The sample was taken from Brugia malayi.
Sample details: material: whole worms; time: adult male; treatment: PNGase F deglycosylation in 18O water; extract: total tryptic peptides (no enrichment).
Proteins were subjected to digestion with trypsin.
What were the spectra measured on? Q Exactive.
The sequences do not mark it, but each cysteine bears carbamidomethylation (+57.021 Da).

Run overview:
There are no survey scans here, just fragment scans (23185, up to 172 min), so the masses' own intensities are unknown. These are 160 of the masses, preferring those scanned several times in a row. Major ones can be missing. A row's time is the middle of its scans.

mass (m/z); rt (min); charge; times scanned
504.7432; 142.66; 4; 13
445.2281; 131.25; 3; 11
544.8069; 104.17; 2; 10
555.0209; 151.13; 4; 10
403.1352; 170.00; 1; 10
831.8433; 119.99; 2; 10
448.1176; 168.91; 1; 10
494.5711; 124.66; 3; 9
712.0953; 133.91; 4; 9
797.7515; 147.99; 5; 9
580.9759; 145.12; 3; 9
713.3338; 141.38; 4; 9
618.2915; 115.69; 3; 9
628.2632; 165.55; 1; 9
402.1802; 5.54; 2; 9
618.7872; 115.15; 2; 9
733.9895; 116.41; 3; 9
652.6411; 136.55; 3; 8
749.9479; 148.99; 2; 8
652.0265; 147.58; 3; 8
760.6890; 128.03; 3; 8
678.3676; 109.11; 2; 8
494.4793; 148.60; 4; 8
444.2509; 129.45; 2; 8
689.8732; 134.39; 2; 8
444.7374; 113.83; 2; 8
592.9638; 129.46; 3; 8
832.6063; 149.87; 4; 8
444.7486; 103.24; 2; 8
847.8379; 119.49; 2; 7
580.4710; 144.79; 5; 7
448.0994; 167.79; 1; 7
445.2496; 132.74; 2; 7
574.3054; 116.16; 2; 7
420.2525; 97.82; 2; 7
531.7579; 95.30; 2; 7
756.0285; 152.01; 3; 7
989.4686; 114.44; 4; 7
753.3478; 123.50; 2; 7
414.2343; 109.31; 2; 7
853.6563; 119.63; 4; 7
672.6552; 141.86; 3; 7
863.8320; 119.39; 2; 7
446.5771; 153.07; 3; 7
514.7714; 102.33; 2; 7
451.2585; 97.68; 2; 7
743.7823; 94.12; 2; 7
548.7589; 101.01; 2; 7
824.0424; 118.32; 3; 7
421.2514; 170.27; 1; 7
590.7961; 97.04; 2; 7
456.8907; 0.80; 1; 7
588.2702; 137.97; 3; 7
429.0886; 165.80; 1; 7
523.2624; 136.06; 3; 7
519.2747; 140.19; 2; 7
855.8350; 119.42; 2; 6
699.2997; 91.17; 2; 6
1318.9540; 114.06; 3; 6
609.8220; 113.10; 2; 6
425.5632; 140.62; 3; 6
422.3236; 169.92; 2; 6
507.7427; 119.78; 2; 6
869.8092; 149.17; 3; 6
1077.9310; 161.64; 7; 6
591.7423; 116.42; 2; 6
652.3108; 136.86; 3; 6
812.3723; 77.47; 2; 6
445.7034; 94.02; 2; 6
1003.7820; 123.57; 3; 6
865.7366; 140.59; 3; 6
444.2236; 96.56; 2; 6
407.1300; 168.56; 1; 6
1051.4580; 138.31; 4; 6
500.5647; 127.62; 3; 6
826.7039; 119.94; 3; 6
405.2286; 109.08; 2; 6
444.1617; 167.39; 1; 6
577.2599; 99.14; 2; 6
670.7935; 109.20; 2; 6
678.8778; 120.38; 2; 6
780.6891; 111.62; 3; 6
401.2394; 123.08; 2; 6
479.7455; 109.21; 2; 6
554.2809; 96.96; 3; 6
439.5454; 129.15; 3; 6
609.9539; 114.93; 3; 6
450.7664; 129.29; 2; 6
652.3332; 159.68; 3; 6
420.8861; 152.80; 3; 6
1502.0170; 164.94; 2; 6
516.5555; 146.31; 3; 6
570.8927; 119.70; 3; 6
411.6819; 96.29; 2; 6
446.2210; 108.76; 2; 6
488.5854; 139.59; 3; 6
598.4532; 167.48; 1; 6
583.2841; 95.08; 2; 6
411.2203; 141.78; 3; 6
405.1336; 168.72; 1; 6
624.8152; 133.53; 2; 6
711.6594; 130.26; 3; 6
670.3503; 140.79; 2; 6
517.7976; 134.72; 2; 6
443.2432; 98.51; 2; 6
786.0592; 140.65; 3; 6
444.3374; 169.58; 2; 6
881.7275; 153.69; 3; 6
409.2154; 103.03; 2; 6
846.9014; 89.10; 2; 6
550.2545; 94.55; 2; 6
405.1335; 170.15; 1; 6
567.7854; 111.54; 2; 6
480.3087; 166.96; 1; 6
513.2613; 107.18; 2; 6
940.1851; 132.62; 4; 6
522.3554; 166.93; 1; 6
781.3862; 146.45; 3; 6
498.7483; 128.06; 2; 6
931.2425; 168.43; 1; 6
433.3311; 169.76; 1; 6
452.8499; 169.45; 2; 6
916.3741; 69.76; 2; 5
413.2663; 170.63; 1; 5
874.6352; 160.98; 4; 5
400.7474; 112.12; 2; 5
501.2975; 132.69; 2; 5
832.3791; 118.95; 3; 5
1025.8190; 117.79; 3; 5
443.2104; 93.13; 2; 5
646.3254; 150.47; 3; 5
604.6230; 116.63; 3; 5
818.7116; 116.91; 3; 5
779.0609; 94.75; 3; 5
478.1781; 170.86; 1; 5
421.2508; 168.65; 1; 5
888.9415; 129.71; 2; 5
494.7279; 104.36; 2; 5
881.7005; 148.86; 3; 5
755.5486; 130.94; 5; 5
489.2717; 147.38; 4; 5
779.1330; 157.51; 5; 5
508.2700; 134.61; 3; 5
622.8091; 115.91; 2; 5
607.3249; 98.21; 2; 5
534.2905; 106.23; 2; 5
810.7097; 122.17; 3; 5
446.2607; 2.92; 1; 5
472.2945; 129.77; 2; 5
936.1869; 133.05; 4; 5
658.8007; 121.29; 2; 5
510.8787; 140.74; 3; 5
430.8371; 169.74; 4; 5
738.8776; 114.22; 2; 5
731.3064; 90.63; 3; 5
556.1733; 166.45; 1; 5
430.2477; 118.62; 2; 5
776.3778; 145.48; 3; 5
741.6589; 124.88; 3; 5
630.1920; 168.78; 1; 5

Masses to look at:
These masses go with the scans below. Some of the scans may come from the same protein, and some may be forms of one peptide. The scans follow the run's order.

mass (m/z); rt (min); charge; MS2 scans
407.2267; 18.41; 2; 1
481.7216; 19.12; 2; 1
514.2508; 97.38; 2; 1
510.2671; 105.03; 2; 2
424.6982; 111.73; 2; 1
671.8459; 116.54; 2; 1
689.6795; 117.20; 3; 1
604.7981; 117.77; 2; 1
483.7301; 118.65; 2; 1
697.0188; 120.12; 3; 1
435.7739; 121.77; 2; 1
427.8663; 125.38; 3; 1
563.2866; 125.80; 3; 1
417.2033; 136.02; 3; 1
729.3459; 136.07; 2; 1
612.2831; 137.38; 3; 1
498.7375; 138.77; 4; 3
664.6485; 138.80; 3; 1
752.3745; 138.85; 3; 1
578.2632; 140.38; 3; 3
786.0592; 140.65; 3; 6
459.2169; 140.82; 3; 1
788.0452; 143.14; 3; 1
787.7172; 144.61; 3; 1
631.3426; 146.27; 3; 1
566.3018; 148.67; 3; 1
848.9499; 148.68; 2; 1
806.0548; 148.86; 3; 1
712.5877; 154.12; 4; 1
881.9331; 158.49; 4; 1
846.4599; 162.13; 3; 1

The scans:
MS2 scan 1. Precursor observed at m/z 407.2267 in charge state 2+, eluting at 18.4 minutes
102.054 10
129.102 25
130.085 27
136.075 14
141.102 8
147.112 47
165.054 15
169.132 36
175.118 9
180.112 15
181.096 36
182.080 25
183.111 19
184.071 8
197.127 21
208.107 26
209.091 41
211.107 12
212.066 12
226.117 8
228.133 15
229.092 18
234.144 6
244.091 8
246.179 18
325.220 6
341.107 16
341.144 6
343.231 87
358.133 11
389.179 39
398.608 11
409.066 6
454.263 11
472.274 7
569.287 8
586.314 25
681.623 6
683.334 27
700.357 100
Fragment matches: y_1 +K 147.112, y_2 +V 246.179, y_3 +P 343.231, y_4 +E 472.274, y_5 +N 586.314, y_6 +N 700.357, b_2 +IN 228.133, y_1-H2O 129.102, y_1-NH3 130.085, y_3-H2O 325.220, y_4-H2O 454.263, y_5-NH3 569.287, y_6-NH3 683.334, b_2-NH3 211.107, int(PV-CO) 169.132, int(PV) 197.127, int(NN) 229.092, int(NE) 244.091, int(NEP) 341.144, int(NNE) 358.133, imm E 102.054
Suggested sequence: INNEPVK
How sure: confident
Protein: non-specific serine/threonine protein kinase (bma-unc-22, A0A0K0JSP5)

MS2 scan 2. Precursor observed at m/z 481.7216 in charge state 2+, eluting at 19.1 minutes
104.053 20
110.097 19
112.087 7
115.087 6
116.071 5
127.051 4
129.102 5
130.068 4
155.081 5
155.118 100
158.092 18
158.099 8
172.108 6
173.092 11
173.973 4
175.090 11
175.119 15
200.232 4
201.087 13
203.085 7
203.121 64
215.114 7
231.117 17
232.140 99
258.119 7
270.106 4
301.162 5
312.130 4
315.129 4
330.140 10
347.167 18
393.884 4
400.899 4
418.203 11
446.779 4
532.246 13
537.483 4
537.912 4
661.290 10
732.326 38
Fragment matches: y_1 +R 175.119, y_2 +G 232.140, y_3 +N(deam) 347.167, y_4 +A 418.203, y_5 +N 532.246, y_6 +E 661.290, y_7 +A 732.326, b_2 +VM 231.117, y_1-NH3 158.092, y_2-NH3 215.114, y_3-NH3 330.140, a_2 203.121, int(AE-CO) 173.092, int(MA-CO) 175.090, int(AE) 201.087, int(MA) 203.085, int(AEN) 315.129, imm M 104.053, imm R-NH3 112.087
Suggested sequence: VMAENAN(deam)GR
How sure: confident
Protein: non-specific serine/threonine protein kinase (bma-unc-22, A0A0K0JSP5)

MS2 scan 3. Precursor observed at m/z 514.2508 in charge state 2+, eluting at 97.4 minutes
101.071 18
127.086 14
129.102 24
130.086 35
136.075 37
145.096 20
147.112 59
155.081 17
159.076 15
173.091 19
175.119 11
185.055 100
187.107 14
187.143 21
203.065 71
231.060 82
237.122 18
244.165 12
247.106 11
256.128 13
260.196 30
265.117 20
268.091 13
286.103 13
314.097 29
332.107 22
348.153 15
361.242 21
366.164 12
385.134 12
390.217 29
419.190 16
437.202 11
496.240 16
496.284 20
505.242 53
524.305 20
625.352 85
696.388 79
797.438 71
Fragment matches: y_1 +K 147.112, y_2 +I 260.196, y_3 +T 361.242, y_4 +Y 524.305, y_5 +T 625.352, y_6 +A 696.388, y_7 +T 797.438, b_2 +DD 231.060, b_3 +T 332.107, y_1-H2O 129.102, y_1-NH3 130.086, y_7-H2O^2+ 390.217, b_3-H2O 314.097, b_4-H2O 385.134, a_2 203.065, precursor-H2O^2+ 505.242, int(TA-CO) 145.096, int(TA-H2O) 155.081, int(TA) 173.091, int(TY-CO) 237.122, int(TY-H2O) 247.106, int(TY) 265.117, int(TYT-H2O) 348.153, int(TYT) 366.164, int(TATY) 437.202, imm Y 136.075
Suggested sequence: DDTATYTIK
How sure: confident
Protein: non-specific serine/threonine protein kinase (bma-unc-22, A0A0K0JSP5)

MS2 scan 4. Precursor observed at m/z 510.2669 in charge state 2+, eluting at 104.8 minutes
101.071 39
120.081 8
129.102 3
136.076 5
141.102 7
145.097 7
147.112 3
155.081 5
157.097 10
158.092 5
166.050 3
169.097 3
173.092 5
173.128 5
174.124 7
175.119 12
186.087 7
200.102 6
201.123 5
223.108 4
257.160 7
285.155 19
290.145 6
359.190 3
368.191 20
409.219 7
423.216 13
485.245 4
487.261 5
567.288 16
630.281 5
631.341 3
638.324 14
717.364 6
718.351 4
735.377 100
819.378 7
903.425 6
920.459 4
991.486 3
Fragment matches: y_1 +R 175.119, y_3 +SF 409.219, y_5 +GT 567.288, y_6 +A 638.324, y_7 +P 735.377, y_7^2+ 368.191, y_9 +GQ 920.459, b_2 +VG 157.097, b_3 +Q 285.155, y_1-NH3 158.092, y_7-H2O 717.364, y_7-NH3 718.351, y_7-H2O^2+ 359.190, y_8-H2O^2+ 423.216, y_9-NH3 903.425, a_2 129.102, a_3 257.160, int(PA-CO) 141.102, int(PA) 169.097, int(GQ) 186.087, imm Q 101.071, imm F 120.081
Suggested sequence: VGQPAGTSFR
How sure: confident
Protein: non-specific serine/threonine protein kinase (bma-unc-22, A0A0K0JSP5)

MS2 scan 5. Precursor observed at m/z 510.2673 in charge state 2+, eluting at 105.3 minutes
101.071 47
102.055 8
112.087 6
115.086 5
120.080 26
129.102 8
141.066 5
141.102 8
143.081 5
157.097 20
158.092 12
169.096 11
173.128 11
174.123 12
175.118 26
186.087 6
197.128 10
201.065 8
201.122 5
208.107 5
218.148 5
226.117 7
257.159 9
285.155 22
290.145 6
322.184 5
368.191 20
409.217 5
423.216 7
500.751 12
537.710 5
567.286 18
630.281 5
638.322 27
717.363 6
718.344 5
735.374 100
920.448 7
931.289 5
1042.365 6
The same precursor as scan 4. Recurring here: scan 4's b_3, y_1, y_3, y_5, y_6, y_7, y_7^2+ and y_9.
Fragment matches: y_1 +R 175.118, y_2 +F 322.184, y_3 +S 409.217, y_5 +GT 567.286, y_6 +A 638.322, y_7 +P 735.374, y_7^2+ 368.191, y_9 +GQ 920.448, b_2 +VG 157.097, b_3 +Q 285.155, y_1-NH3 158.092, y_7-H2O 717.363, y_7-NH3 718.344, y_8-H2O^2+ 423.216, a_2 129.102, a_3 257.159, int(PA-CO) 141.102, int(PA) 169.096, int(GQ) 186.087, int(QP) 226.117, imm Q 101.071, imm R-NH3 112.087, imm F 120.080
Suggested sequence: VGQPAGTSFR
How sure: confident
Protein: non-specific serine/threonine protein kinase (bma-unc-22, A0A0K0JSP5)

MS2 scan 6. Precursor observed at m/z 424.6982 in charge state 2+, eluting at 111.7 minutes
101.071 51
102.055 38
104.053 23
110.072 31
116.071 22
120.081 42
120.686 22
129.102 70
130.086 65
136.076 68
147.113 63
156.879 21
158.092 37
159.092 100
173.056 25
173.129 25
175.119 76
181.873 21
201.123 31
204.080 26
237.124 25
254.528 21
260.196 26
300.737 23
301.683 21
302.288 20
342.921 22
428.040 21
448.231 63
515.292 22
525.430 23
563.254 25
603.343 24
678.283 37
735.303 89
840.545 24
Fragment matches: y_1 +R 175.119, y_3 +WS 448.231, y_4 +D 563.254, y_5 +D 678.283, y_6 +G 735.303, y_1-NH3 158.092, imm W 159.092
Suggested sequence: IGDDWSR
How sure: confident
Protein: non-specific serine/threonine protein kinase (bma-unc-22, A0A0K0JSP5)

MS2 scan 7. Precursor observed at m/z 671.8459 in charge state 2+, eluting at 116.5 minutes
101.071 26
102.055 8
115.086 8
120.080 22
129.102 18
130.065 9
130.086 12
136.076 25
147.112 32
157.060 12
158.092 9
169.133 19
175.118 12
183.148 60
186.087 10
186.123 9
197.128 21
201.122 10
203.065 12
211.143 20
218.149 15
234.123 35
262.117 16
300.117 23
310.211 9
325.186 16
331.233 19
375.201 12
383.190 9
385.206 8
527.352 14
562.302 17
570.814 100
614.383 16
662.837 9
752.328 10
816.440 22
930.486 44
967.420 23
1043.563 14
Fragment matches: y_1 +K 147.112, y_2 +A 218.149, y_3 +L 331.233, y_5 +PV 527.352, y_6 +S 614.383, y_8 +SD 816.440, y_9 +N 930.486, y_10 +L 1043.563, y_11^2+ +P 570.814, b_2 +SD 203.065, b_3 +P 300.117, y_1-H2O 129.102, y_1-NH3 130.086, y_2-NH3 201.122, y_11-NH3^2+ 562.302, precursor-H2O^2+ 662.837, int(PV-CO) 169.133, int(PL-CO) 183.148, int(PV) 197.128, int(PL) 211.143, int(PVL) 310.211, int(PLN) 325.186
Suggested sequence: SDPLNSDSPVLAK
How sure: confident
Protein: non-specific serine/threonine protein kinase (bma-unc-22, A0A0K0JSP5)

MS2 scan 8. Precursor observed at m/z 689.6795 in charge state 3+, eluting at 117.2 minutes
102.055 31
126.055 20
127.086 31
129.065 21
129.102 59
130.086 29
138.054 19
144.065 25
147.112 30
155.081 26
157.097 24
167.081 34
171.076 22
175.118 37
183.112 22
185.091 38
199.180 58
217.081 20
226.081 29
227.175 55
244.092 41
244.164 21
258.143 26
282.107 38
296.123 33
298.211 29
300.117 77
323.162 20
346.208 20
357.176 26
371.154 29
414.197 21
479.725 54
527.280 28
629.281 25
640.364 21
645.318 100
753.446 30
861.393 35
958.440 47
Fragment matches: y_1 +K 147.112, y_3 +AQ 346.208, y_6 +PSD 645.318, y_6^2+ 323.162, y_8 +SE 861.393, y_9 +P 958.440, y_9^2+ 479.725, y_12^2+ +PSD 629.281, b_2 +II 227.175, b_3 +A 298.211, b_6 +VNE 640.364, b_7 +I 753.446, y_1-H2O 129.102, y_1-NH3 130.086, y_2-NH3 258.143, a_2 199.180, int(GP-CO) 127.086, int(GP) 155.081, int(PS-CO) 157.097, int(PS-H2O) 167.081, int(PS) 185.091, int(SE) 217.081, int(NE-H2O) 226.081, int(NE) 244.092, int(PSD-H2O) 282.107, int(PSD) 300.117, int(NEI) 357.176, int(PSDA) 371.154, int(AVNE) 414.197, imm E 102.055
Suggested sequence: IIAVNEIGPSDPSEPSDAQK
How sure: confident
Protein: non-specific serine/threonine protein kinase (bma-unc-22, A0A0K0JSP5)

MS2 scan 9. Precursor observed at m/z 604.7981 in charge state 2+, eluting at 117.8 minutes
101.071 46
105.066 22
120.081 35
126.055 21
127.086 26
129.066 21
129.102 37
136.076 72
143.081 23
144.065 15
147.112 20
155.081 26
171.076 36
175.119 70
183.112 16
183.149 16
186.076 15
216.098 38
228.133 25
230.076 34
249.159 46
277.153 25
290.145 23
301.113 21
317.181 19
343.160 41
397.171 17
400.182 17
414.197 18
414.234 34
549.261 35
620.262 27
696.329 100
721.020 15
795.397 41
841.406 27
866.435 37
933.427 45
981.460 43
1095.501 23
Fragment matches: y_1 +R 175.119, y_2 +D 290.145, y_5 +TGT 549.261, y_6 +F 696.329, y_7 +V 795.397, y_8 +A 866.435, y_9 +D 981.460, y_10 +N 1095.501, b_2 +IN 228.133, b_3 +D 343.160, b_4 +A 414.197, b_4-NH3 397.171, int(ND) 230.076, int(NDA) 301.113, int(NDAV) 400.182, imm F 120.081
Suggested sequence: INDAVFTGTDR
How sure: confident
Protein: non-specific serine/threonine protein kinase (bma-unc-22, A0A0K0JSP5)

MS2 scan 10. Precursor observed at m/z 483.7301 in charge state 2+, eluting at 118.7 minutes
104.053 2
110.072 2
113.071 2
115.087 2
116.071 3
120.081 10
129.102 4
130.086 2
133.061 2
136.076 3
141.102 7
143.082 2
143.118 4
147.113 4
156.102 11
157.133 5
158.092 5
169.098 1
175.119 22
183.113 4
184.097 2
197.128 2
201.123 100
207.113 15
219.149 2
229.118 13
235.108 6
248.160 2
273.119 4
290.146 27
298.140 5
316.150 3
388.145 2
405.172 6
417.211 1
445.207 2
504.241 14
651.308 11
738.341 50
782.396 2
Fragment matches: y_1 +R 175.119, y_2 +D 290.146, y_3 +D 405.172, y_4 +V 504.241, y_5 +F 651.308, y_6 +S 738.341, b_2 +DI 229.118, b_3 +S 316.150, y_1-NH3 158.092, y_2-NH3 273.119, y_3-NH3 388.145, y_7-H2O^2+ 417.211, b_3-H2O 298.140, b_4-H2O 445.207, a_2 201.123, int(SF-CO) 207.113, int(SF) 235.108, imm F 120.081
Suggested sequence: DISFVDDR
How sure: confident
Protein: non-specific serine/threonine protein kinase (bma-unc-22, A0A0K0JSP5)

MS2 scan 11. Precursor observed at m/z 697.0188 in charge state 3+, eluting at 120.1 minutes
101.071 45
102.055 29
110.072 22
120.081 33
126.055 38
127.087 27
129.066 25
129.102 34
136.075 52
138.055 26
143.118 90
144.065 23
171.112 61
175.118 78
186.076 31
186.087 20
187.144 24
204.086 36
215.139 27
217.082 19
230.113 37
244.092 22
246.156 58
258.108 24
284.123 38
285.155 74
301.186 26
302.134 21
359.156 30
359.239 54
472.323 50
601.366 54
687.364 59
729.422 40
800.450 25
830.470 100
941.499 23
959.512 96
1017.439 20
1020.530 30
Fragment matches: y_1 +R 175.118, y_2 +A 246.156, y_3 +I 359.239, y_4 +I 472.323, y_5 +E 601.366, y_5^2+ 301.186, y_6 +Q 729.422, y_7 +T 830.470, y_8 +E 959.512, b_2 +AV 171.112, b_3 +N 285.155, b_10 1017.439, y_8-H2O 941.499, a_2 143.118, int(QG) 186.087, int(TQ) 230.113, int(QE) 258.108, int(ETQ) 359.156, imm Q 101.071, imm E 102.055
Suggested sequence: AVNMQGQSNSLETQEIIAR
How sure: confident
Protein: non-specific serine/threonine protein kinase (bma-unc-22, A0A0K0JSP5)

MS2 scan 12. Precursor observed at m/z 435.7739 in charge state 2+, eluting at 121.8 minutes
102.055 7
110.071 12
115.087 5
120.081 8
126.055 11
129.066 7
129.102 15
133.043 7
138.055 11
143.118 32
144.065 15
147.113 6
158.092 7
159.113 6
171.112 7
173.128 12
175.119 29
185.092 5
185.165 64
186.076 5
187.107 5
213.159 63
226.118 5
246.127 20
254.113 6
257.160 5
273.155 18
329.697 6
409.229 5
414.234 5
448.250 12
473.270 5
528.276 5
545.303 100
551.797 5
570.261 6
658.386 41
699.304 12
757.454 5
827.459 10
Fragment matches: y_1 +R 175.119, y_4 +SSV 448.250, y_5 +P 545.303, y_5^2+ 273.155, y_6 +I 658.386, y_6^2+ 329.697, y_7 +V 757.454, b_2 +IV 213.159, y_1-NH3 158.092, y_2-NH3 257.160, y_5-NH3 528.276, a_2 185.165, int(SV-CO) 159.113, int(PS) 185.092, int(SV) 187.107
Suggested sequence: IVIPSSVR
How sure: confident
Protein: non-specific serine/threonine protein kinase (bma-unc-22, A0A0K0JSP5)

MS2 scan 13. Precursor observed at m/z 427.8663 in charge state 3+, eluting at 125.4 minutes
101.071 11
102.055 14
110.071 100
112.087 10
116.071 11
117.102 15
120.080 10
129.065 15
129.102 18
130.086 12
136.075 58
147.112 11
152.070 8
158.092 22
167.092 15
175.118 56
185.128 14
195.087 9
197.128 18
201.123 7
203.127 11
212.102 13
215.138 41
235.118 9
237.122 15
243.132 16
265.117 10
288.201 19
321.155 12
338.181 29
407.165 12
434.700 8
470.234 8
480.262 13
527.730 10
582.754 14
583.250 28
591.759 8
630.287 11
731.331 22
Fragment matches: y_1 +R 175.118, y_2 +Y 338.181, y_4 +YE 630.287, y_5 +T 731.331, y_6^2+ +H 434.700, y_8^2+ +EG 527.730, y_9^2+ +Q 591.759, y_1-NH3 158.092, y_2-NH3 321.155, y_9-H2O^2+ 582.754, y_9-NH3^2+ 583.250, int(GH-CO) 167.092, int(GH) 195.087, int(TY-CO) 237.122, int(TY) 265.117, imm Q 101.071, imm E 102.055, imm H 110.071, imm R-NH3 112.087, imm Y 136.075
Suggested sequence: VQEGHTYEYR
How sure: confident
Protein: non-specific serine/threonine protein kinase (bma-unc-22, A0A0K0JSP5)

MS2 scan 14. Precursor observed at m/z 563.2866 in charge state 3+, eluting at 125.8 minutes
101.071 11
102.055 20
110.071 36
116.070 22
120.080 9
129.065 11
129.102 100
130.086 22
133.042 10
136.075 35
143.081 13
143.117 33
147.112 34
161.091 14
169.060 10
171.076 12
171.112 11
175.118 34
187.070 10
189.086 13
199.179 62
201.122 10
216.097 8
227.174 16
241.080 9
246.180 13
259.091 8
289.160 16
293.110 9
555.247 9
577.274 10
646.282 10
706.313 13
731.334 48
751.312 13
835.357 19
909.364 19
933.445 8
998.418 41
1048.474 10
Fragment matches: y_1 +K 147.112, y_2 +V 246.180, y_8 933.445, y_9 +N(deam) 1048.474, y_11^2+ +NE 646.282, y_13^2+ +AV 731.334, b_2 +II 227.174, y_1-H2O 129.102, y_1-NH3 130.086, a_2 199.179, imm E 102.055
Suggested sequence: IIAVNEN(deam)GKDEEEVK
How sure: probable
Protein: non-specific serine/threonine protein kinase (bma-unc-22, A0A0K0JSP5)

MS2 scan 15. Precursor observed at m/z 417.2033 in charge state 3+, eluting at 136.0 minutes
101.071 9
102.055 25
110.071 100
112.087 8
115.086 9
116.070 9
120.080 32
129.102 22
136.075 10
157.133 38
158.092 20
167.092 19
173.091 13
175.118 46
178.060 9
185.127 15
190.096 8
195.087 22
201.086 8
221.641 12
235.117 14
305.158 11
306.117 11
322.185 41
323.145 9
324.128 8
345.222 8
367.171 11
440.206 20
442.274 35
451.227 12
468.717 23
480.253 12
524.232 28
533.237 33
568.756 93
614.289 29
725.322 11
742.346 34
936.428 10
Fragment matches: y_1 +R 175.118, y_2 +F 322.185, y_3 +E 451.227, y_4 +Y 614.289, y_5 +Q 742.346, y_6^2+ +H 440.206, y_7 +G 936.428, y_7^2+ 468.717, y_8^2+ +E 533.237, y_9^2+ +A 568.756, b_2 +LA 185.127, y_1-NH3 158.092, y_2-NH3 305.158, y_5-NH3 725.322, y_8-H2O^2+ 524.232, a_2 157.133, int(GH-CO) 167.092, int(AE-CO) 173.091, int(GH) 195.087, int(AE) 201.086, int(EGH-H2O) 306.117, int(GHQ) 323.145, int(EGH) 324.128, imm Q 101.071, imm E 102.055, imm H 110.071, imm R-NH3 112.087, imm F 120.080, imm Y 136.075
Suggested sequence: LAEGHQYEFR
How sure: confident
Protein: non-specific serine/threonine protein kinase (bma-unc-22, A0A0K0JSP5)

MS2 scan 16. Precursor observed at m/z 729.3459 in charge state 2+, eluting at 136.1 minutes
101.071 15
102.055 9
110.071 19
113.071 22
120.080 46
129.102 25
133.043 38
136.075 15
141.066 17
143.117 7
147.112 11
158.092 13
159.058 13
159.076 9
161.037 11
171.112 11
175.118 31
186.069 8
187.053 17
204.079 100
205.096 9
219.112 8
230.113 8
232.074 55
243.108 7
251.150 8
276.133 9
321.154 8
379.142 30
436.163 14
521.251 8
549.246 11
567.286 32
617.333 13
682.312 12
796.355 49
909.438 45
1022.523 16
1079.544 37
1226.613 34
Fragment matches: y_1 +R 175.118, y_4 +TQY 567.286, y_5 +D 682.312, y_6 +N 796.355, y_7 +I 909.438, y_8 +L 1022.523, y_9 +G 1079.544, y_10 +F 1226.613, b_2 +CA 232.074, b_3 +F 379.142, b_4 +G 436.163, b_5 +L 549.246, y_1-NH3 158.092, y_2-NH3 321.154, a_1 133.043, a_2 204.079, a_5 521.251, int(GL-CO) 143.117, int(GL) 171.112, int(FG) 205.096, int(AF) 219.112, int(TQ) 230.113, int(AFG) 276.133, imm Q 101.071, imm F 120.080, imm Y 136.075
Suggested sequence: CAFGLINDTQYR
How sure: confident
Protein: non-specific serine/threonine protein kinase (bma-unc-22, A0A0K0JSP5)

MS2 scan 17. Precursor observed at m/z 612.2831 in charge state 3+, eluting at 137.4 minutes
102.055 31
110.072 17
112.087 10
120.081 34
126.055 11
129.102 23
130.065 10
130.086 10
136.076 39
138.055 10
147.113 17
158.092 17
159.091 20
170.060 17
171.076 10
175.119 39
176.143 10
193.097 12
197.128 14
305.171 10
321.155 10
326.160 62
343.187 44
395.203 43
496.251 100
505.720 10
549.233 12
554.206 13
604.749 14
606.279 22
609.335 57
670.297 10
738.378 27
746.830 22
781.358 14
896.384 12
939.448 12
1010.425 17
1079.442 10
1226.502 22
Fragment matches: y_1 +R 175.119, y_3 +GY 395.203, y_4 +T 496.251, y_5 +I 609.335, y_5^2+ 305.171, y_6 +E 738.378, y_9 +GGS 939.448, y_14^2+ 746.830, b_2 +WR 343.187, b_6 781.358, b_7 +D 896.384, b_9 +GG 1010.425, b_9^2+ 505.720, b_10^2+ +S 549.233, b_11 +E 1226.502, b_12^2+ +I 670.297, y_1-NH3 158.092, y_2-NH3 321.155, b_2-NH3 326.160, b_10-H2O 1079.442, b_11-H2O^2+ 604.749, precursor-H2O^3+ 606.279, int(PPEDD) 554.206, imm E 102.055, imm R-NH3 112.087, imm Y 136.076, imm W 159.091
Suggested sequence: WRPPEDDGGSEITGYR
How sure: confident
Protein: non-specific serine/threonine protein kinase (bma-unc-22, A0A0K0JSP5)

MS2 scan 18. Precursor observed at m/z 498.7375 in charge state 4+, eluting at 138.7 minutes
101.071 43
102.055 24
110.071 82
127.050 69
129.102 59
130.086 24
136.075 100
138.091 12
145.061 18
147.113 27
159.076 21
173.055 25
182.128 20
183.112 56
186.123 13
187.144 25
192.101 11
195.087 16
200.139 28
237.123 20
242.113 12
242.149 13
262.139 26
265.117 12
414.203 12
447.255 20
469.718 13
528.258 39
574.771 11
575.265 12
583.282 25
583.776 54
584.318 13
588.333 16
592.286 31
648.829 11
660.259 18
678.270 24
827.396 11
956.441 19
Fragment matches: y_1 +K 147.113, y_2 +D 262.139, y_4 +GK 447.255, y_5 +H 584.318, y_7 +NE 827.396, y_7^2+ 414.203, y_8 +E 956.441, y_9^2+ +V 528.258, y_10^2+ +Q 592.286, y_11^2+ +I 648.829, b_2 +GD 173.055, y_1-H2O 129.102, y_1-NH3 130.086, y_8-H2O^2+ 469.718, y_10-H2O^2+ 583.282, y_10-NH3^2+ 583.776, b_7-H2O 678.270, a_2 145.061, int(TG) 159.076, int(GK) 186.123, int(HG) 195.087, int(TY-CO) 237.123, int(IQ) 242.149, int(TY) 265.117, imm Q 101.071, imm E 102.055, imm H 110.071, imm Y 136.075
Suggested sequence: GDTGTYTIQVENEHGKDK
How sure: confident
Protein: non-specific serine/threonine protein kinase (bma-unc-22, A0A0K0JSP5)

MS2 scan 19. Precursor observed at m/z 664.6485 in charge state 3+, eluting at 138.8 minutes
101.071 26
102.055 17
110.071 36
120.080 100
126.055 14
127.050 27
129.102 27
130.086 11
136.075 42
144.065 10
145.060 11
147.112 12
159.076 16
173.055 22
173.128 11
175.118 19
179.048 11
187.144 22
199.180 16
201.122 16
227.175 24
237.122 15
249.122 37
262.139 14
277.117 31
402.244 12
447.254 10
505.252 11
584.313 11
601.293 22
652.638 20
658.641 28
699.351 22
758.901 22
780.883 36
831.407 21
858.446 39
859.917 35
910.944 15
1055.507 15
The same neutral mass as scan 18, in a different charge state and at about the same time. The peaks in common include scan 18's b_2, y_1, y_2, y_4 and y_5.
Fragment matches: y_1 +K 147.112, y_2 +D 262.139, y_4 +GK 447.254, y_5 +H 584.313, y_9 1055.507, y_12^2+ +TIQ 699.351, y_13^2+ +Y 780.883, y_14^2+ +T 831.407, y_15^2+ +G 859.917, b_2 +GD 173.055, y_1-H2O 129.102, y_1-NH3 130.086, a_2 145.060, precursor-H2O^3+ 658.641, imm Q 101.071, imm E 102.055, imm H 110.071, imm Y 136.075
Suggested sequence: GDTGTYTIQVENEHGKDK
How sure: confident
Protein: non-specific serine/threonine protein kinase (bma-unc-22, A0A0K0JSP5)

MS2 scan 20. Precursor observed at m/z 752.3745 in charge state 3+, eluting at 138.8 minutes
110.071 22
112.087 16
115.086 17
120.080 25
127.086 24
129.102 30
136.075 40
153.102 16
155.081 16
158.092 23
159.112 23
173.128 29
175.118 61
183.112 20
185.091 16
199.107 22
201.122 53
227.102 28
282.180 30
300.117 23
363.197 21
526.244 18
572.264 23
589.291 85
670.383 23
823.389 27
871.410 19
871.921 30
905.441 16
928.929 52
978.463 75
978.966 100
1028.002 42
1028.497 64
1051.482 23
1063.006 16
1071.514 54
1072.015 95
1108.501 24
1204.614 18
Fragment matches: y_1 +R 175.118, y_3 +TS 363.197, y_5 +PE 589.291, y_7 +AY 823.389, y_9 +PM 1051.482, y_9^2+ 526.244, y_10 +G 1108.501, y_16^2+ 871.410, y_17^2+ +D 928.929, y_18^2+ +V 978.463, y_19^2+ +V 1028.002, y_20^2+ +S 1071.514, b_2 +IS 201.122, b_6 670.383, y_1-NH3 158.092, y_5-NH3 572.264, y_20-NH3^2+ 1063.006, b_2-H2O 183.112, b_3-H2O 282.180, a_2 173.128, int(PG-CO) 127.086, int(PG) 155.081, int(PE-CO) 199.107, int(PE) 227.102, imm R-NH3 112.087, imm Y 136.075, y_18^2+ iso1 978.966, y_19^2+ iso1 1028.497, y_20^2+ iso1 1072.015
Suggested sequence: ISVVDRPGPPEGPMAYPETSR
How sure: confident
Protein: non-specific serine/threonine protein kinase (bma-unc-22, A0A0K0JSP5)

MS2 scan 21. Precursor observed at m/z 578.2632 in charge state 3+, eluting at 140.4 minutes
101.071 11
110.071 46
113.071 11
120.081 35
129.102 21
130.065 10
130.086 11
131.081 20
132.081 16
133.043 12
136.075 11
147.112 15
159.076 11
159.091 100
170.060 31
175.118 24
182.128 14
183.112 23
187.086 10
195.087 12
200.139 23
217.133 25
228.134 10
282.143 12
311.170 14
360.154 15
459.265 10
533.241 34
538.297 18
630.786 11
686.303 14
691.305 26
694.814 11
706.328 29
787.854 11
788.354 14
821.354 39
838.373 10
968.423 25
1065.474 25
Fragment matches: y_1 +K 147.112, y_6 691.305, y_7 +F 838.373, y_11^2+ 630.786, y_12^2+ +Q 694.814, y_13^2+ +W 787.854, b_2 +GT 159.076, y_1-H2O 129.102, y_1-NH3 130.086, y_2-H2O 200.139, y_7-NH3 821.354, y_12-NH3^2+ 686.303, a_2 131.081, int(GH) 195.087, int(FPD) 360.154, imm Q 101.071, imm H 110.071, imm F 120.081, imm C(cam) 133.043, imm W 159.091, y_13^2+ iso1 788.354
Suggested sequence: GTWQEVGHFPDCTAK
How sure: probable
Protein: non-specific serine/threonine protein kinase (bma-unc-22, A0A0K0JSP5)
Another precursor seems to contribute: QVAGISLPFDSCNVAR (3+, m/z 578.63): y_1 175.118, b_2 228.134, y_4 459.265, y_6 706.328, y_8 968.423, y_9 1065.474

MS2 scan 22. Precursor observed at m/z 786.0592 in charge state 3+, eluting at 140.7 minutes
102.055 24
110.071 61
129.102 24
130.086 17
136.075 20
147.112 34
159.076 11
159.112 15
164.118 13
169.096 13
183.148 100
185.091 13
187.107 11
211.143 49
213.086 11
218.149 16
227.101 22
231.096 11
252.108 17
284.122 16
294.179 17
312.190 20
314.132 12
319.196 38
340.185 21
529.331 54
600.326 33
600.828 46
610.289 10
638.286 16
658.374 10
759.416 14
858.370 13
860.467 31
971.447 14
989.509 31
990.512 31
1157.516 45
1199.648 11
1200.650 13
Fragment matches: y_1 +K 147.112, y_2 +A 218.149, y_3 +T 319.196, y_5 +PI 529.331, y_6 +E 658.374, y_7 +T 759.416, y_8 +T 860.467, y_9 +E 989.509, y_11 +PL 1199.648, y_11^2+ 600.326, b_2 +VS 187.107, b_6 638.286, b_8 +YG 858.370, b_9 +I 971.447, b_11 +GE 1157.516, y_1-H2O 129.102, y_1-NH3 130.086, b_2-H2O 169.096, a_2 159.112, a_6 610.289, int(SA) 159.076, int(PL-CO) 183.148, int(PL) 211.143, int(ET-H2O) 213.086, int(EP) 227.101, int(ET) 231.096, int(NH) 252.108, int(GEP) 284.122, int(PIT-H2O) 294.179, int(PIT) 312.190, int(EPL) 340.185, imm E 102.055, imm H 110.071, imm Y 136.075, y_11^2+ iso1 600.828, y_9 iso1 990.512, y_11 iso1 1200.650
Suggested sequence: VSAENHYGIGEPLETTEPITAK
How sure: confident
Protein: non-specific serine/threonine protein kinase (bma-unc-22, A0A0K0JSP5)

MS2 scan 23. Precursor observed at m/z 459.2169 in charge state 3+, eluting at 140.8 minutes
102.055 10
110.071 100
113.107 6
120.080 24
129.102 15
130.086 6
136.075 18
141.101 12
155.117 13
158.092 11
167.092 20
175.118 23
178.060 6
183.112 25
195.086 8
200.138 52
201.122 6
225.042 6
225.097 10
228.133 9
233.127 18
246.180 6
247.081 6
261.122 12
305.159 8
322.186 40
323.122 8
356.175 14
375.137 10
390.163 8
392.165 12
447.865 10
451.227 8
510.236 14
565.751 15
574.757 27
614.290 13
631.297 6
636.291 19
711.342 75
Fragment matches: y_1 +R 175.118, y_2 +F 322.186, y_3 +E 451.227, y_4 +Y 614.290, y_5 +P 711.342, y_5^2+ 356.175, y_8^2+ +NGH 510.236, y_9^2+ +E 574.757, y_10^2+ +L 631.297, b_2 +NL 228.133, y_1-NH3 158.092, y_2-NH3 305.159, y_9-H2O^2+ 565.751, a_2 200.138, int(GH-CO) 167.092, int(GH) 195.086, int(PY-CO) 233.127, int(PY) 261.122, int(PYE) 390.163, imm E 102.055, imm H 110.071, imm F 120.080, imm Y 136.075
Suggested sequence: NLENGHPYEFR
How sure: confident
Protein: non-specific serine/threonine protein kinase (bma-unc-22, A0A0K0JSP5)

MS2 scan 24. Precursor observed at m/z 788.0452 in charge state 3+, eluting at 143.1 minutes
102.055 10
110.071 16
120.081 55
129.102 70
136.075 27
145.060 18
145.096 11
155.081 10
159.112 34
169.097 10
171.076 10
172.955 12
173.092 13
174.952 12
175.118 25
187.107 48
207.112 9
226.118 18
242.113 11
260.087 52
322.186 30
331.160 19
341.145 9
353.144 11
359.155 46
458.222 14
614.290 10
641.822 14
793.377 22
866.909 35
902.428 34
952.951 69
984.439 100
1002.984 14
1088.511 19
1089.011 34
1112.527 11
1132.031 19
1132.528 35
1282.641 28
Fragment matches: y_1 +R 175.118, y_2 +F 322.186, y_3^2+ +E 226.118, y_4 +Y 614.290, y_8 984.439, y_9 +K 1112.527, y_11 +GL 1282.641, y_11^2+ 641.822, y_14^2+ +STN(deam) 793.377, y_15^2+ +F 866.909, y_16^2+ +A 902.428, y_17^2+ +T 952.951, y_20^2+ +GDV 1088.511, y_21^2+ +S 1132.031, b_2 +VS 187.107, b_4 +GD 359.155, b_5 +V 458.222, b_2-H2O 169.097, b_4-H2O 341.145, a_2 159.112, a_4 331.160, int(SG) 145.060, int(TA-CO) 145.096, int(PG) 155.081, int(TA) 173.092, int(PGS) 242.113, int(SGD) 260.087, imm E 102.055, imm F 120.081, imm Y 136.075, y_20^2+ iso1 1089.011, y_21^2+ iso1 1132.528
Suggested sequence: VSGDVTAFSTN(deam)GLKPGSEYEFR
How sure: probable
Protein: non-specific serine/threonine protein kinase (bma-unc-22, A0A0K0JSP5)

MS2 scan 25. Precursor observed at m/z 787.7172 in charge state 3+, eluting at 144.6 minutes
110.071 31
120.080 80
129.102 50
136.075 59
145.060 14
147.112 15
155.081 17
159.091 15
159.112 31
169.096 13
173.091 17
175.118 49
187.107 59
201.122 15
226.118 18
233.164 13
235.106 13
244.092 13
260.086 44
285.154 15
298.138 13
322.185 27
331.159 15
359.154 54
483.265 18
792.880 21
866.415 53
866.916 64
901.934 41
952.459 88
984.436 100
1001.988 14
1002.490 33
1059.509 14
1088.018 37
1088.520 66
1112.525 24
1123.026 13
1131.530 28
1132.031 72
Against scan 24, the neutral mass is about 0.98 Da lighter. The peaks in common include scan 24's b_2, b_4, y_1, y_2, y_3^2+, y_8 and y_9. Moved by the same mass, divided by the ion's charge: scan 24's y_14^2+ to 792.880, y_15^2+ to 866.415, y_16^2+ to 901.934, y_17^2+ to 952.459, y_20^2+ to 1088.018.
Fragment matches: y_1 +R 175.118, y_2 +F 322.185, y_3^2+ +E 226.118, y_8 984.436, y_9 +K 1112.525, y_14^2+ 792.880, y_15^2+ +F 866.415, y_16^2+ +A 901.934, y_17^2+ +T 952.459, y_18^2+ +V 1001.988, y_19^2+ +D 1059.509, y_20^2+ +G 1088.018, y_21^2+ +S 1131.530, b_2 +VS 187.107, b_4 +GD 359.154, y_21-NH3^2+ 1123.026, b_2-H2O 169.096, a_2 159.112, a_4 331.159, int(SG) 145.060, int(PG) 155.081, int(TA) 173.091, int(VT) 201.122, int(FS) 235.106, int(SGD) 260.086, int(NGL) 285.154, imm F 120.080, imm Y 136.075, y_15^2+ iso1 866.916, y_18^2+ iso1 1002.490, y_20^2+ iso1 1088.520, y_21^2+ iso1 1132.031
Suggested sequence: VSGDVTAFSTNGLKPGSEYEFR
How sure: confident
Protein: non-specific serine/threonine protein kinase (bma-unc-22, A0A0K0JSP5)

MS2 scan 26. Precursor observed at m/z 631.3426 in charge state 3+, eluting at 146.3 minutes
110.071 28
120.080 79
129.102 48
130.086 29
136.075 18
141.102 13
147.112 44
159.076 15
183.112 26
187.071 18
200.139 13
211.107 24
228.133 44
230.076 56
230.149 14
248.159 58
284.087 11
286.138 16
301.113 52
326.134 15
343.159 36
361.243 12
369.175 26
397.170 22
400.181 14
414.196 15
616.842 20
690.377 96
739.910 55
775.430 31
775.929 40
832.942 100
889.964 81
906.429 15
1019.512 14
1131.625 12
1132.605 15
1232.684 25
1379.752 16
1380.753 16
Against scan 9, the neutral mass is about 683.42 Da heavier. The peaks in common include that scan's b_2, b_3 and b_4. Shifted by that mass: that scan's y_5 to 1232.684 (y_11 here), y_6 to 1379.752 (y_12 here).
Fragment matches: y_1 +K 147.112, y_2 +T 248.159, y_3 +I 361.243, y_10 1131.625, y_11 +T 1232.684, y_11^2+ 616.842, y_12 +F 1379.752, y_12^2+ 690.377, y_13^2+ +V 739.910, y_14^2+ +A 775.430, y_15^2+ +D 832.942, y_16^2+ +N 889.964, b_2 +IN 228.133, b_3 +D 343.159, b_4 +A 414.196, y_1-H2O 129.102, y_1-NH3 130.086, y_2-H2O 230.149, b_2-NH3 211.107, b_3-NH3 326.134, b_4-NH3 397.170, a_2 200.139, int(TG) 159.076, int(DA) 187.071, int(ND) 230.076, int(DAV) 286.138, int(NDA) 301.113, int(NDAV) 400.181, imm F 120.080, y_14^2+ iso1 775.929, y_12 iso1 1380.753
Suggested sequence: INDAVFTGTDRVEIITK
How sure: confident
Protein: non-specific serine/threonine protein kinase (bma-unc-22, A0A0K0JSP5)

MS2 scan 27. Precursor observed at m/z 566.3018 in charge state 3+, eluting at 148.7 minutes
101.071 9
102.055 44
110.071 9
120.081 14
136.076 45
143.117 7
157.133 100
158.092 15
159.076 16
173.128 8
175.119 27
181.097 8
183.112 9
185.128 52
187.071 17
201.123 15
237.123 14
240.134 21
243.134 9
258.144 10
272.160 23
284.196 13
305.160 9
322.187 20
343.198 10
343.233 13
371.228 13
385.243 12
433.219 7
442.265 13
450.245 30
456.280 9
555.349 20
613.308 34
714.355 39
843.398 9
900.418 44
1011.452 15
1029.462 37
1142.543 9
Fragment matches: y_1 +R 175.119, y_2 +F 322.187, y_3 +Q 450.245, y_4 +Y 613.308, y_5 +T 714.355, y_6 +E 843.398, y_7 +G 900.418, y_8 +E 1029.462, y_9 +I 1142.543, b_2 +AI 185.128, b_3 +V 284.196, b_4 +T 385.243, b_5 +G 442.265, b_6 +L 555.349, y_1-NH3 158.092, y_2-NH3 305.160, y_3-NH3 433.219, y_8-H2O 1011.452, a_2 157.133, int(TG) 159.076, int(VT-CO) 173.128, int(VT-H2O) 183.112, int(EG) 187.071, int(VT) 201.123, int(VTG-H2O) 240.134, int(IE) 243.134, int(VTG) 258.144, int(TGL) 272.160, int(IVTG) 371.228, imm Q 101.071, imm E 102.055, imm F 120.081, imm Y 136.076
Suggested sequence: AIVTGLIEGETYQFR
How sure: confident
Protein: non-specific serine/threonine protein kinase (bma-unc-22, A0A0K0JSP5)

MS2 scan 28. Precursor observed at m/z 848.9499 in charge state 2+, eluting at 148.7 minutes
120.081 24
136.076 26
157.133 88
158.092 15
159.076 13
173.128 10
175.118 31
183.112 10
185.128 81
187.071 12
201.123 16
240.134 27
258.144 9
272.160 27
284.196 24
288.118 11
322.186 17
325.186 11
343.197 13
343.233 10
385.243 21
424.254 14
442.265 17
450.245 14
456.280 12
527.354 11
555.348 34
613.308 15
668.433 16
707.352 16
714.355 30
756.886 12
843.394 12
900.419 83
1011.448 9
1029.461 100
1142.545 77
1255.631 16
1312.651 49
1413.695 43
Same neutral mass as scan 27, in a different charge state and at about the same time. Shared peaks include that scan's y_2, y_3, y_4, y_5, y_6, y_7, y_8 and y_9.
Fragment matches: y_1 +R 175.118, y_2 +F 322.186, y_3 +Q 450.245, y_4 +Y 613.308, y_5 +T 714.355, y_6 +E 843.394, y_7 +G 900.419, y_8 +E 1029.461, y_9 +I 1142.545, y_10 +L 1255.631, y_11 +G 1312.651, y_12 +T 1413.695, y_12^2+ 707.352, y_13^2+ +V 756.886, b_2 +AI 185.128, b_3 +V 284.196, b_4 +T 385.243, b_5 +G 442.265, b_6 +L 555.348, b_7 +I 668.433, y_1-NH3 158.092, y_8-H2O 1011.448, b_5-H2O 424.254, a_2 157.133, a_6 527.354, int(TG) 159.076, int(VT-CO) 173.128, int(VT-H2O) 183.112, int(EG) 187.071, int(VT) 201.123, int(VTG-H2O) 240.134, int(VTG) 258.144, int(TGL) 272.160, int(GET) 288.118, imm F 120.081, imm Y 136.076
Suggested sequence: AIVTGLIEGETYQFR
How sure: confident
Protein: non-specific serine/threonine protein kinase (bma-unc-22, A0A0K0JSP5)

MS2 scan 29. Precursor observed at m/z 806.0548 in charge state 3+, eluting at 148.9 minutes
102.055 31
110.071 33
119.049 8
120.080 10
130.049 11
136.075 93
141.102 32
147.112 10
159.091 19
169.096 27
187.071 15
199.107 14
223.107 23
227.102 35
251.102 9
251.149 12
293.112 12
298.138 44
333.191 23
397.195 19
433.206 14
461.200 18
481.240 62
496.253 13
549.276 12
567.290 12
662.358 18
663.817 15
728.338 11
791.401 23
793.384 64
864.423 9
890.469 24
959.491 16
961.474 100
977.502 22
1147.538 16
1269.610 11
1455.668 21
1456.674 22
Fragment matches: y_1 +K 147.112, y_2 +W 333.191, y_3 +Y 496.253, y_4 +A 567.290, y_6 +PE 793.384, y_6^2+ 397.195, y_7 +A 864.423, y_8 +P 961.474, y_8^2+ 481.240, y_10 +GE 1147.538, b_6 549.276, b_7 +L 662.358, b_8 +E 791.401, b_9 +V 890.469, b_10 +S 977.502, b_12 +YE 1269.610, b_13^2+ +G 663.817, b_14 +E 1455.668, b_14^2+ 728.338, b_10-H2O 959.491, int(PA-CO) 141.102, int(PA) 169.096, int(EG) 187.071, int(EP-CO) 199.107, int(SY-CO) 223.107, int(EP) 227.102, int(SY) 251.102, int(HL) 251.149, int(YE) 293.112, int(EPA) 298.138, int(PEAY) 461.200, imm E 102.055, imm H 110.071, imm Y 136.075, imm W 159.091, b_14 iso1 1456.674
Suggested sequence: AGSPVHLEVSYEGEPAPEAYWK
How sure: confident
Protein: non-specific serine/threonine protein kinase (bma-unc-22, A0A0K0JSP5)

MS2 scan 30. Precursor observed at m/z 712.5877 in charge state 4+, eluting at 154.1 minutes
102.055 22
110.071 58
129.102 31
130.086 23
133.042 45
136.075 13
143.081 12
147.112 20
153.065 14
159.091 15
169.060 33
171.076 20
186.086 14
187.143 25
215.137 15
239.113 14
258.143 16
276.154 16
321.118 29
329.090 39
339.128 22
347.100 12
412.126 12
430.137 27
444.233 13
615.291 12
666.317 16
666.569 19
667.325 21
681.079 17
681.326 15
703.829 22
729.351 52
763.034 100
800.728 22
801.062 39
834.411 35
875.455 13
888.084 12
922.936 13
Fragment matches: y_1 +K 147.112, y_2 +E 276.154, y_7 875.455, y_17^3+ 615.291, y_18^3+ +R 667.325, y_19^3+ +W 729.351, y_20^3+ +T 763.034, y_21^3+ +L 800.728, y_22^3+ +T 834.411, b_3 +EGC 347.100, y_1-H2O 129.102, y_1-NH3 130.086, y_2-H2O 258.143, b_2-H2O 169.060, b_3-H2O 329.090, b_4-H2O 430.137, a_1 102.055, int(TL-CO) 187.143, int(TL) 215.137, int(TH) 239.113, int(TWR) 444.233, imm H 110.071, imm C(cam) 133.042, imm Y 136.075, imm W 159.091, y_21^3+ iso1 801.062
Suggested sequence: EGCTLTWRPPTDDGGSEITHYVVEK
How sure: probable
Protein: non-specific serine/threonine protein kinase (bma-unc-22, A0A0K0JSP5)

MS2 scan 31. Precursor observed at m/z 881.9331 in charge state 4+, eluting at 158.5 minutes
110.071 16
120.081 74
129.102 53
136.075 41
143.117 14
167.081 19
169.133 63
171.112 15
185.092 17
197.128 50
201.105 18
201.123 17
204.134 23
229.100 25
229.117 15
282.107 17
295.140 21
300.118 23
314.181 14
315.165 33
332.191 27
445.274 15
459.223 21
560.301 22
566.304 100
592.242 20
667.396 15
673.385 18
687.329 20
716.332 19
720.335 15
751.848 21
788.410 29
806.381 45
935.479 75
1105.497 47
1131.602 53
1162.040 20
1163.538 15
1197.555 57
Fragment matches: y_2 +GK 204.134, y_3 +Q 332.191, y_4 +I 445.274, y_5 +D 560.301, y_6 +I 673.385, y_7 +D 788.410, y_8 +F 935.479, y_10 +PV 1131.602, y_10^2+ 566.304, b_2 +AV 171.112, b_9 806.381, b_12 +PSD 1105.497, b_16^2+ 716.332, b_17^2+ +A 751.848, b_24^2+ 1162.040, b_25^2+ +A 1197.555, y_1-H2O 129.102, y_3-H2O 314.181, y_3-NH3 315.165, a_2 143.117, int(PS-H2O) 167.081, int(PV-CO) 169.133, int(PS) 185.092, int(PV) 197.128, int(PM-CO) 201.105, int(DI-CO) 201.123, int(PM) 229.100, int(DI) 229.117, int(PSD-H2O) 282.107, int(PSD) 300.118, int(PVFD) 459.223, int(PMYEA) 592.242, int(PVFDID) 687.329, imm H 110.071, imm F 120.081, imm Y 136.075
Suggested sequence: AVNQAGHGAPSDPSAAATAKPMYEAPVFDIDIQGK
How sure: probable
Protein: non-specific serine/threonine protein kinase (bma-unc-22, A0A0K0JSP5)

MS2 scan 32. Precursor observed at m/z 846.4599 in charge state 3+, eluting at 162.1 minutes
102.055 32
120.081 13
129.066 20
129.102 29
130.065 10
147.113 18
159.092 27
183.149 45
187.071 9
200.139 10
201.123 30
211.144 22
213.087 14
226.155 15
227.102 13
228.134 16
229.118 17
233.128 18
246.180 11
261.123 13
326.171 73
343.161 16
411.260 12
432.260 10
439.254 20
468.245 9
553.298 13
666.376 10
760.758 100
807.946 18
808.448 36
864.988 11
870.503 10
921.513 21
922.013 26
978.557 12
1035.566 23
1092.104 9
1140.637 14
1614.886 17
Fragment matches: y_1 +K 147.113, y_2 +V 246.180, y_3 +W 432.260, y_7 870.503, y_14 1614.886, y_14^2+ 807.946, y_16^2+ +NI 921.513, y_18^2+ +DI 1035.566, y_19^2+ +L 1092.104, y_20^2+ +P 1140.637, y_20^3+ 760.758, b_2 +AG 129.066, b_5 +EPL 468.245, y_1-H2O 129.102, int(PLD) 326.171, int(DIN) 343.161, int(PLDI) 439.254, int(PLDIN) 553.298, int(PLDINI) 666.376, imm E 102.055, imm W 159.092, y_16^2+ iso1 922.013
Suggested sequence: AGEPLDINIPYTASPKPDIIWVK
How sure: probable
Protein: non-specific serine/threonine protein kinase (bma-unc-22, A0A0K0JSP5)

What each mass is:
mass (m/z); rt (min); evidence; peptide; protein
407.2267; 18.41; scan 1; INNEPVK; bma-unc-22
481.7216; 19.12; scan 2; VMAENAN(deam)GR; bma-unc-22
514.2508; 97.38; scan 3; DDTATYTIK; bma-unc-22
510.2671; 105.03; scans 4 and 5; VGQPAGTSFR; bma-unc-22
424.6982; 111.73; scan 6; IGDDWSR; bma-unc-22
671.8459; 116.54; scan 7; SDPLNSDSPVLAK; bma-unc-22
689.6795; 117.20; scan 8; IIAVNEIGPSDPSEPSDAQK; bma-unc-22
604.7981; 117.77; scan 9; INDAVFTGTDR; bma-unc-22
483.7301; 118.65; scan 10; DISFVDDR; bma-unc-22
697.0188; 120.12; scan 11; AVNMQGQSNSLETQEIIAR; bma-unc-22
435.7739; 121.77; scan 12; IVIPSSVR; bma-unc-22
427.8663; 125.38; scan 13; VQEGHTYEYR; bma-unc-22
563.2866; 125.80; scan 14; IIAVNEN(deam)GKDEEEVK; bma-unc-22
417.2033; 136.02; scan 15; LAEGHQYEFR; bma-unc-22
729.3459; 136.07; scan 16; CAFGLINDTQYR; bma-unc-22
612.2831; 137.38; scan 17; WRPPEDDGGSEITGYR; bma-unc-22
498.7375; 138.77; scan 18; GDTGTYTIQVENEHGKDK; bma-unc-22
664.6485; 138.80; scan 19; GDTGTYTIQVENEHGKDK; bma-unc-22
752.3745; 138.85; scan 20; ISVVDRPGPPEGPMAYPETSR; bma-unc-22
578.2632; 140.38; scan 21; GTWQEVGHFPDCTAK; bma-unc-22
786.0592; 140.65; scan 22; VSAENHYGIGEPLETTEPITAK; bma-unc-22
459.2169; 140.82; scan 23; NLENGHPYEFR; bma-unc-22
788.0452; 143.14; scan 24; VSGDVTAFSTN(deam)GLKPGSEYEFR; bma-unc-22
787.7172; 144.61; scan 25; VSGDVTAFSTNGLKPGSEYEFR; bma-unc-22
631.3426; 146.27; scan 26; INDAVFTGTDRVEIITK; bma-unc-22
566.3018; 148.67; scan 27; AIVTGLIEGETYQFR; bma-unc-22
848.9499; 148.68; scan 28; AIVTGLIEGETYQFR; bma-unc-22
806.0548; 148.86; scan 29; AGSPVHLEVSYEGEPAPEAYWK; bma-unc-22
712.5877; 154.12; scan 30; EGCTLTWRPPTDDGGSEITHYVVEK; bma-unc-22
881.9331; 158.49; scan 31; AVNQAGHGAPSDPSAAATAKPMYEAPVFDIDIQGK; bma-unc-22
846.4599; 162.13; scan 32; AGEPLDINIPYTASPKPDIIWVK; bma-unc-22

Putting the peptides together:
- Scans 1, 2, 3, 4, 5, 6, 7, 8, 9, 10, 11, 12, 13, 14, 15, 16, 17, 18, 19, 20, 21, 22, 23, 24, 25, 26, 27, 28, 29, 30, 31 and 32: 28 peptides of non-specific serine/threonine protein kinase (bma-unc-22, A0A0K0JSP5). These scans cover residues 3240-3254, 3474-3512, 3518-3543, 3569-3593, 3599-3613, 3629-3647, 3705-3746, 3913-3944, 3999-4023, 4026-4060, 4066-4088, 4135-4155, 4162-4177, 4300-4314, 4588-4597, 4600-4632, 4679-4697 and 4806-4814 of its 6796 residues.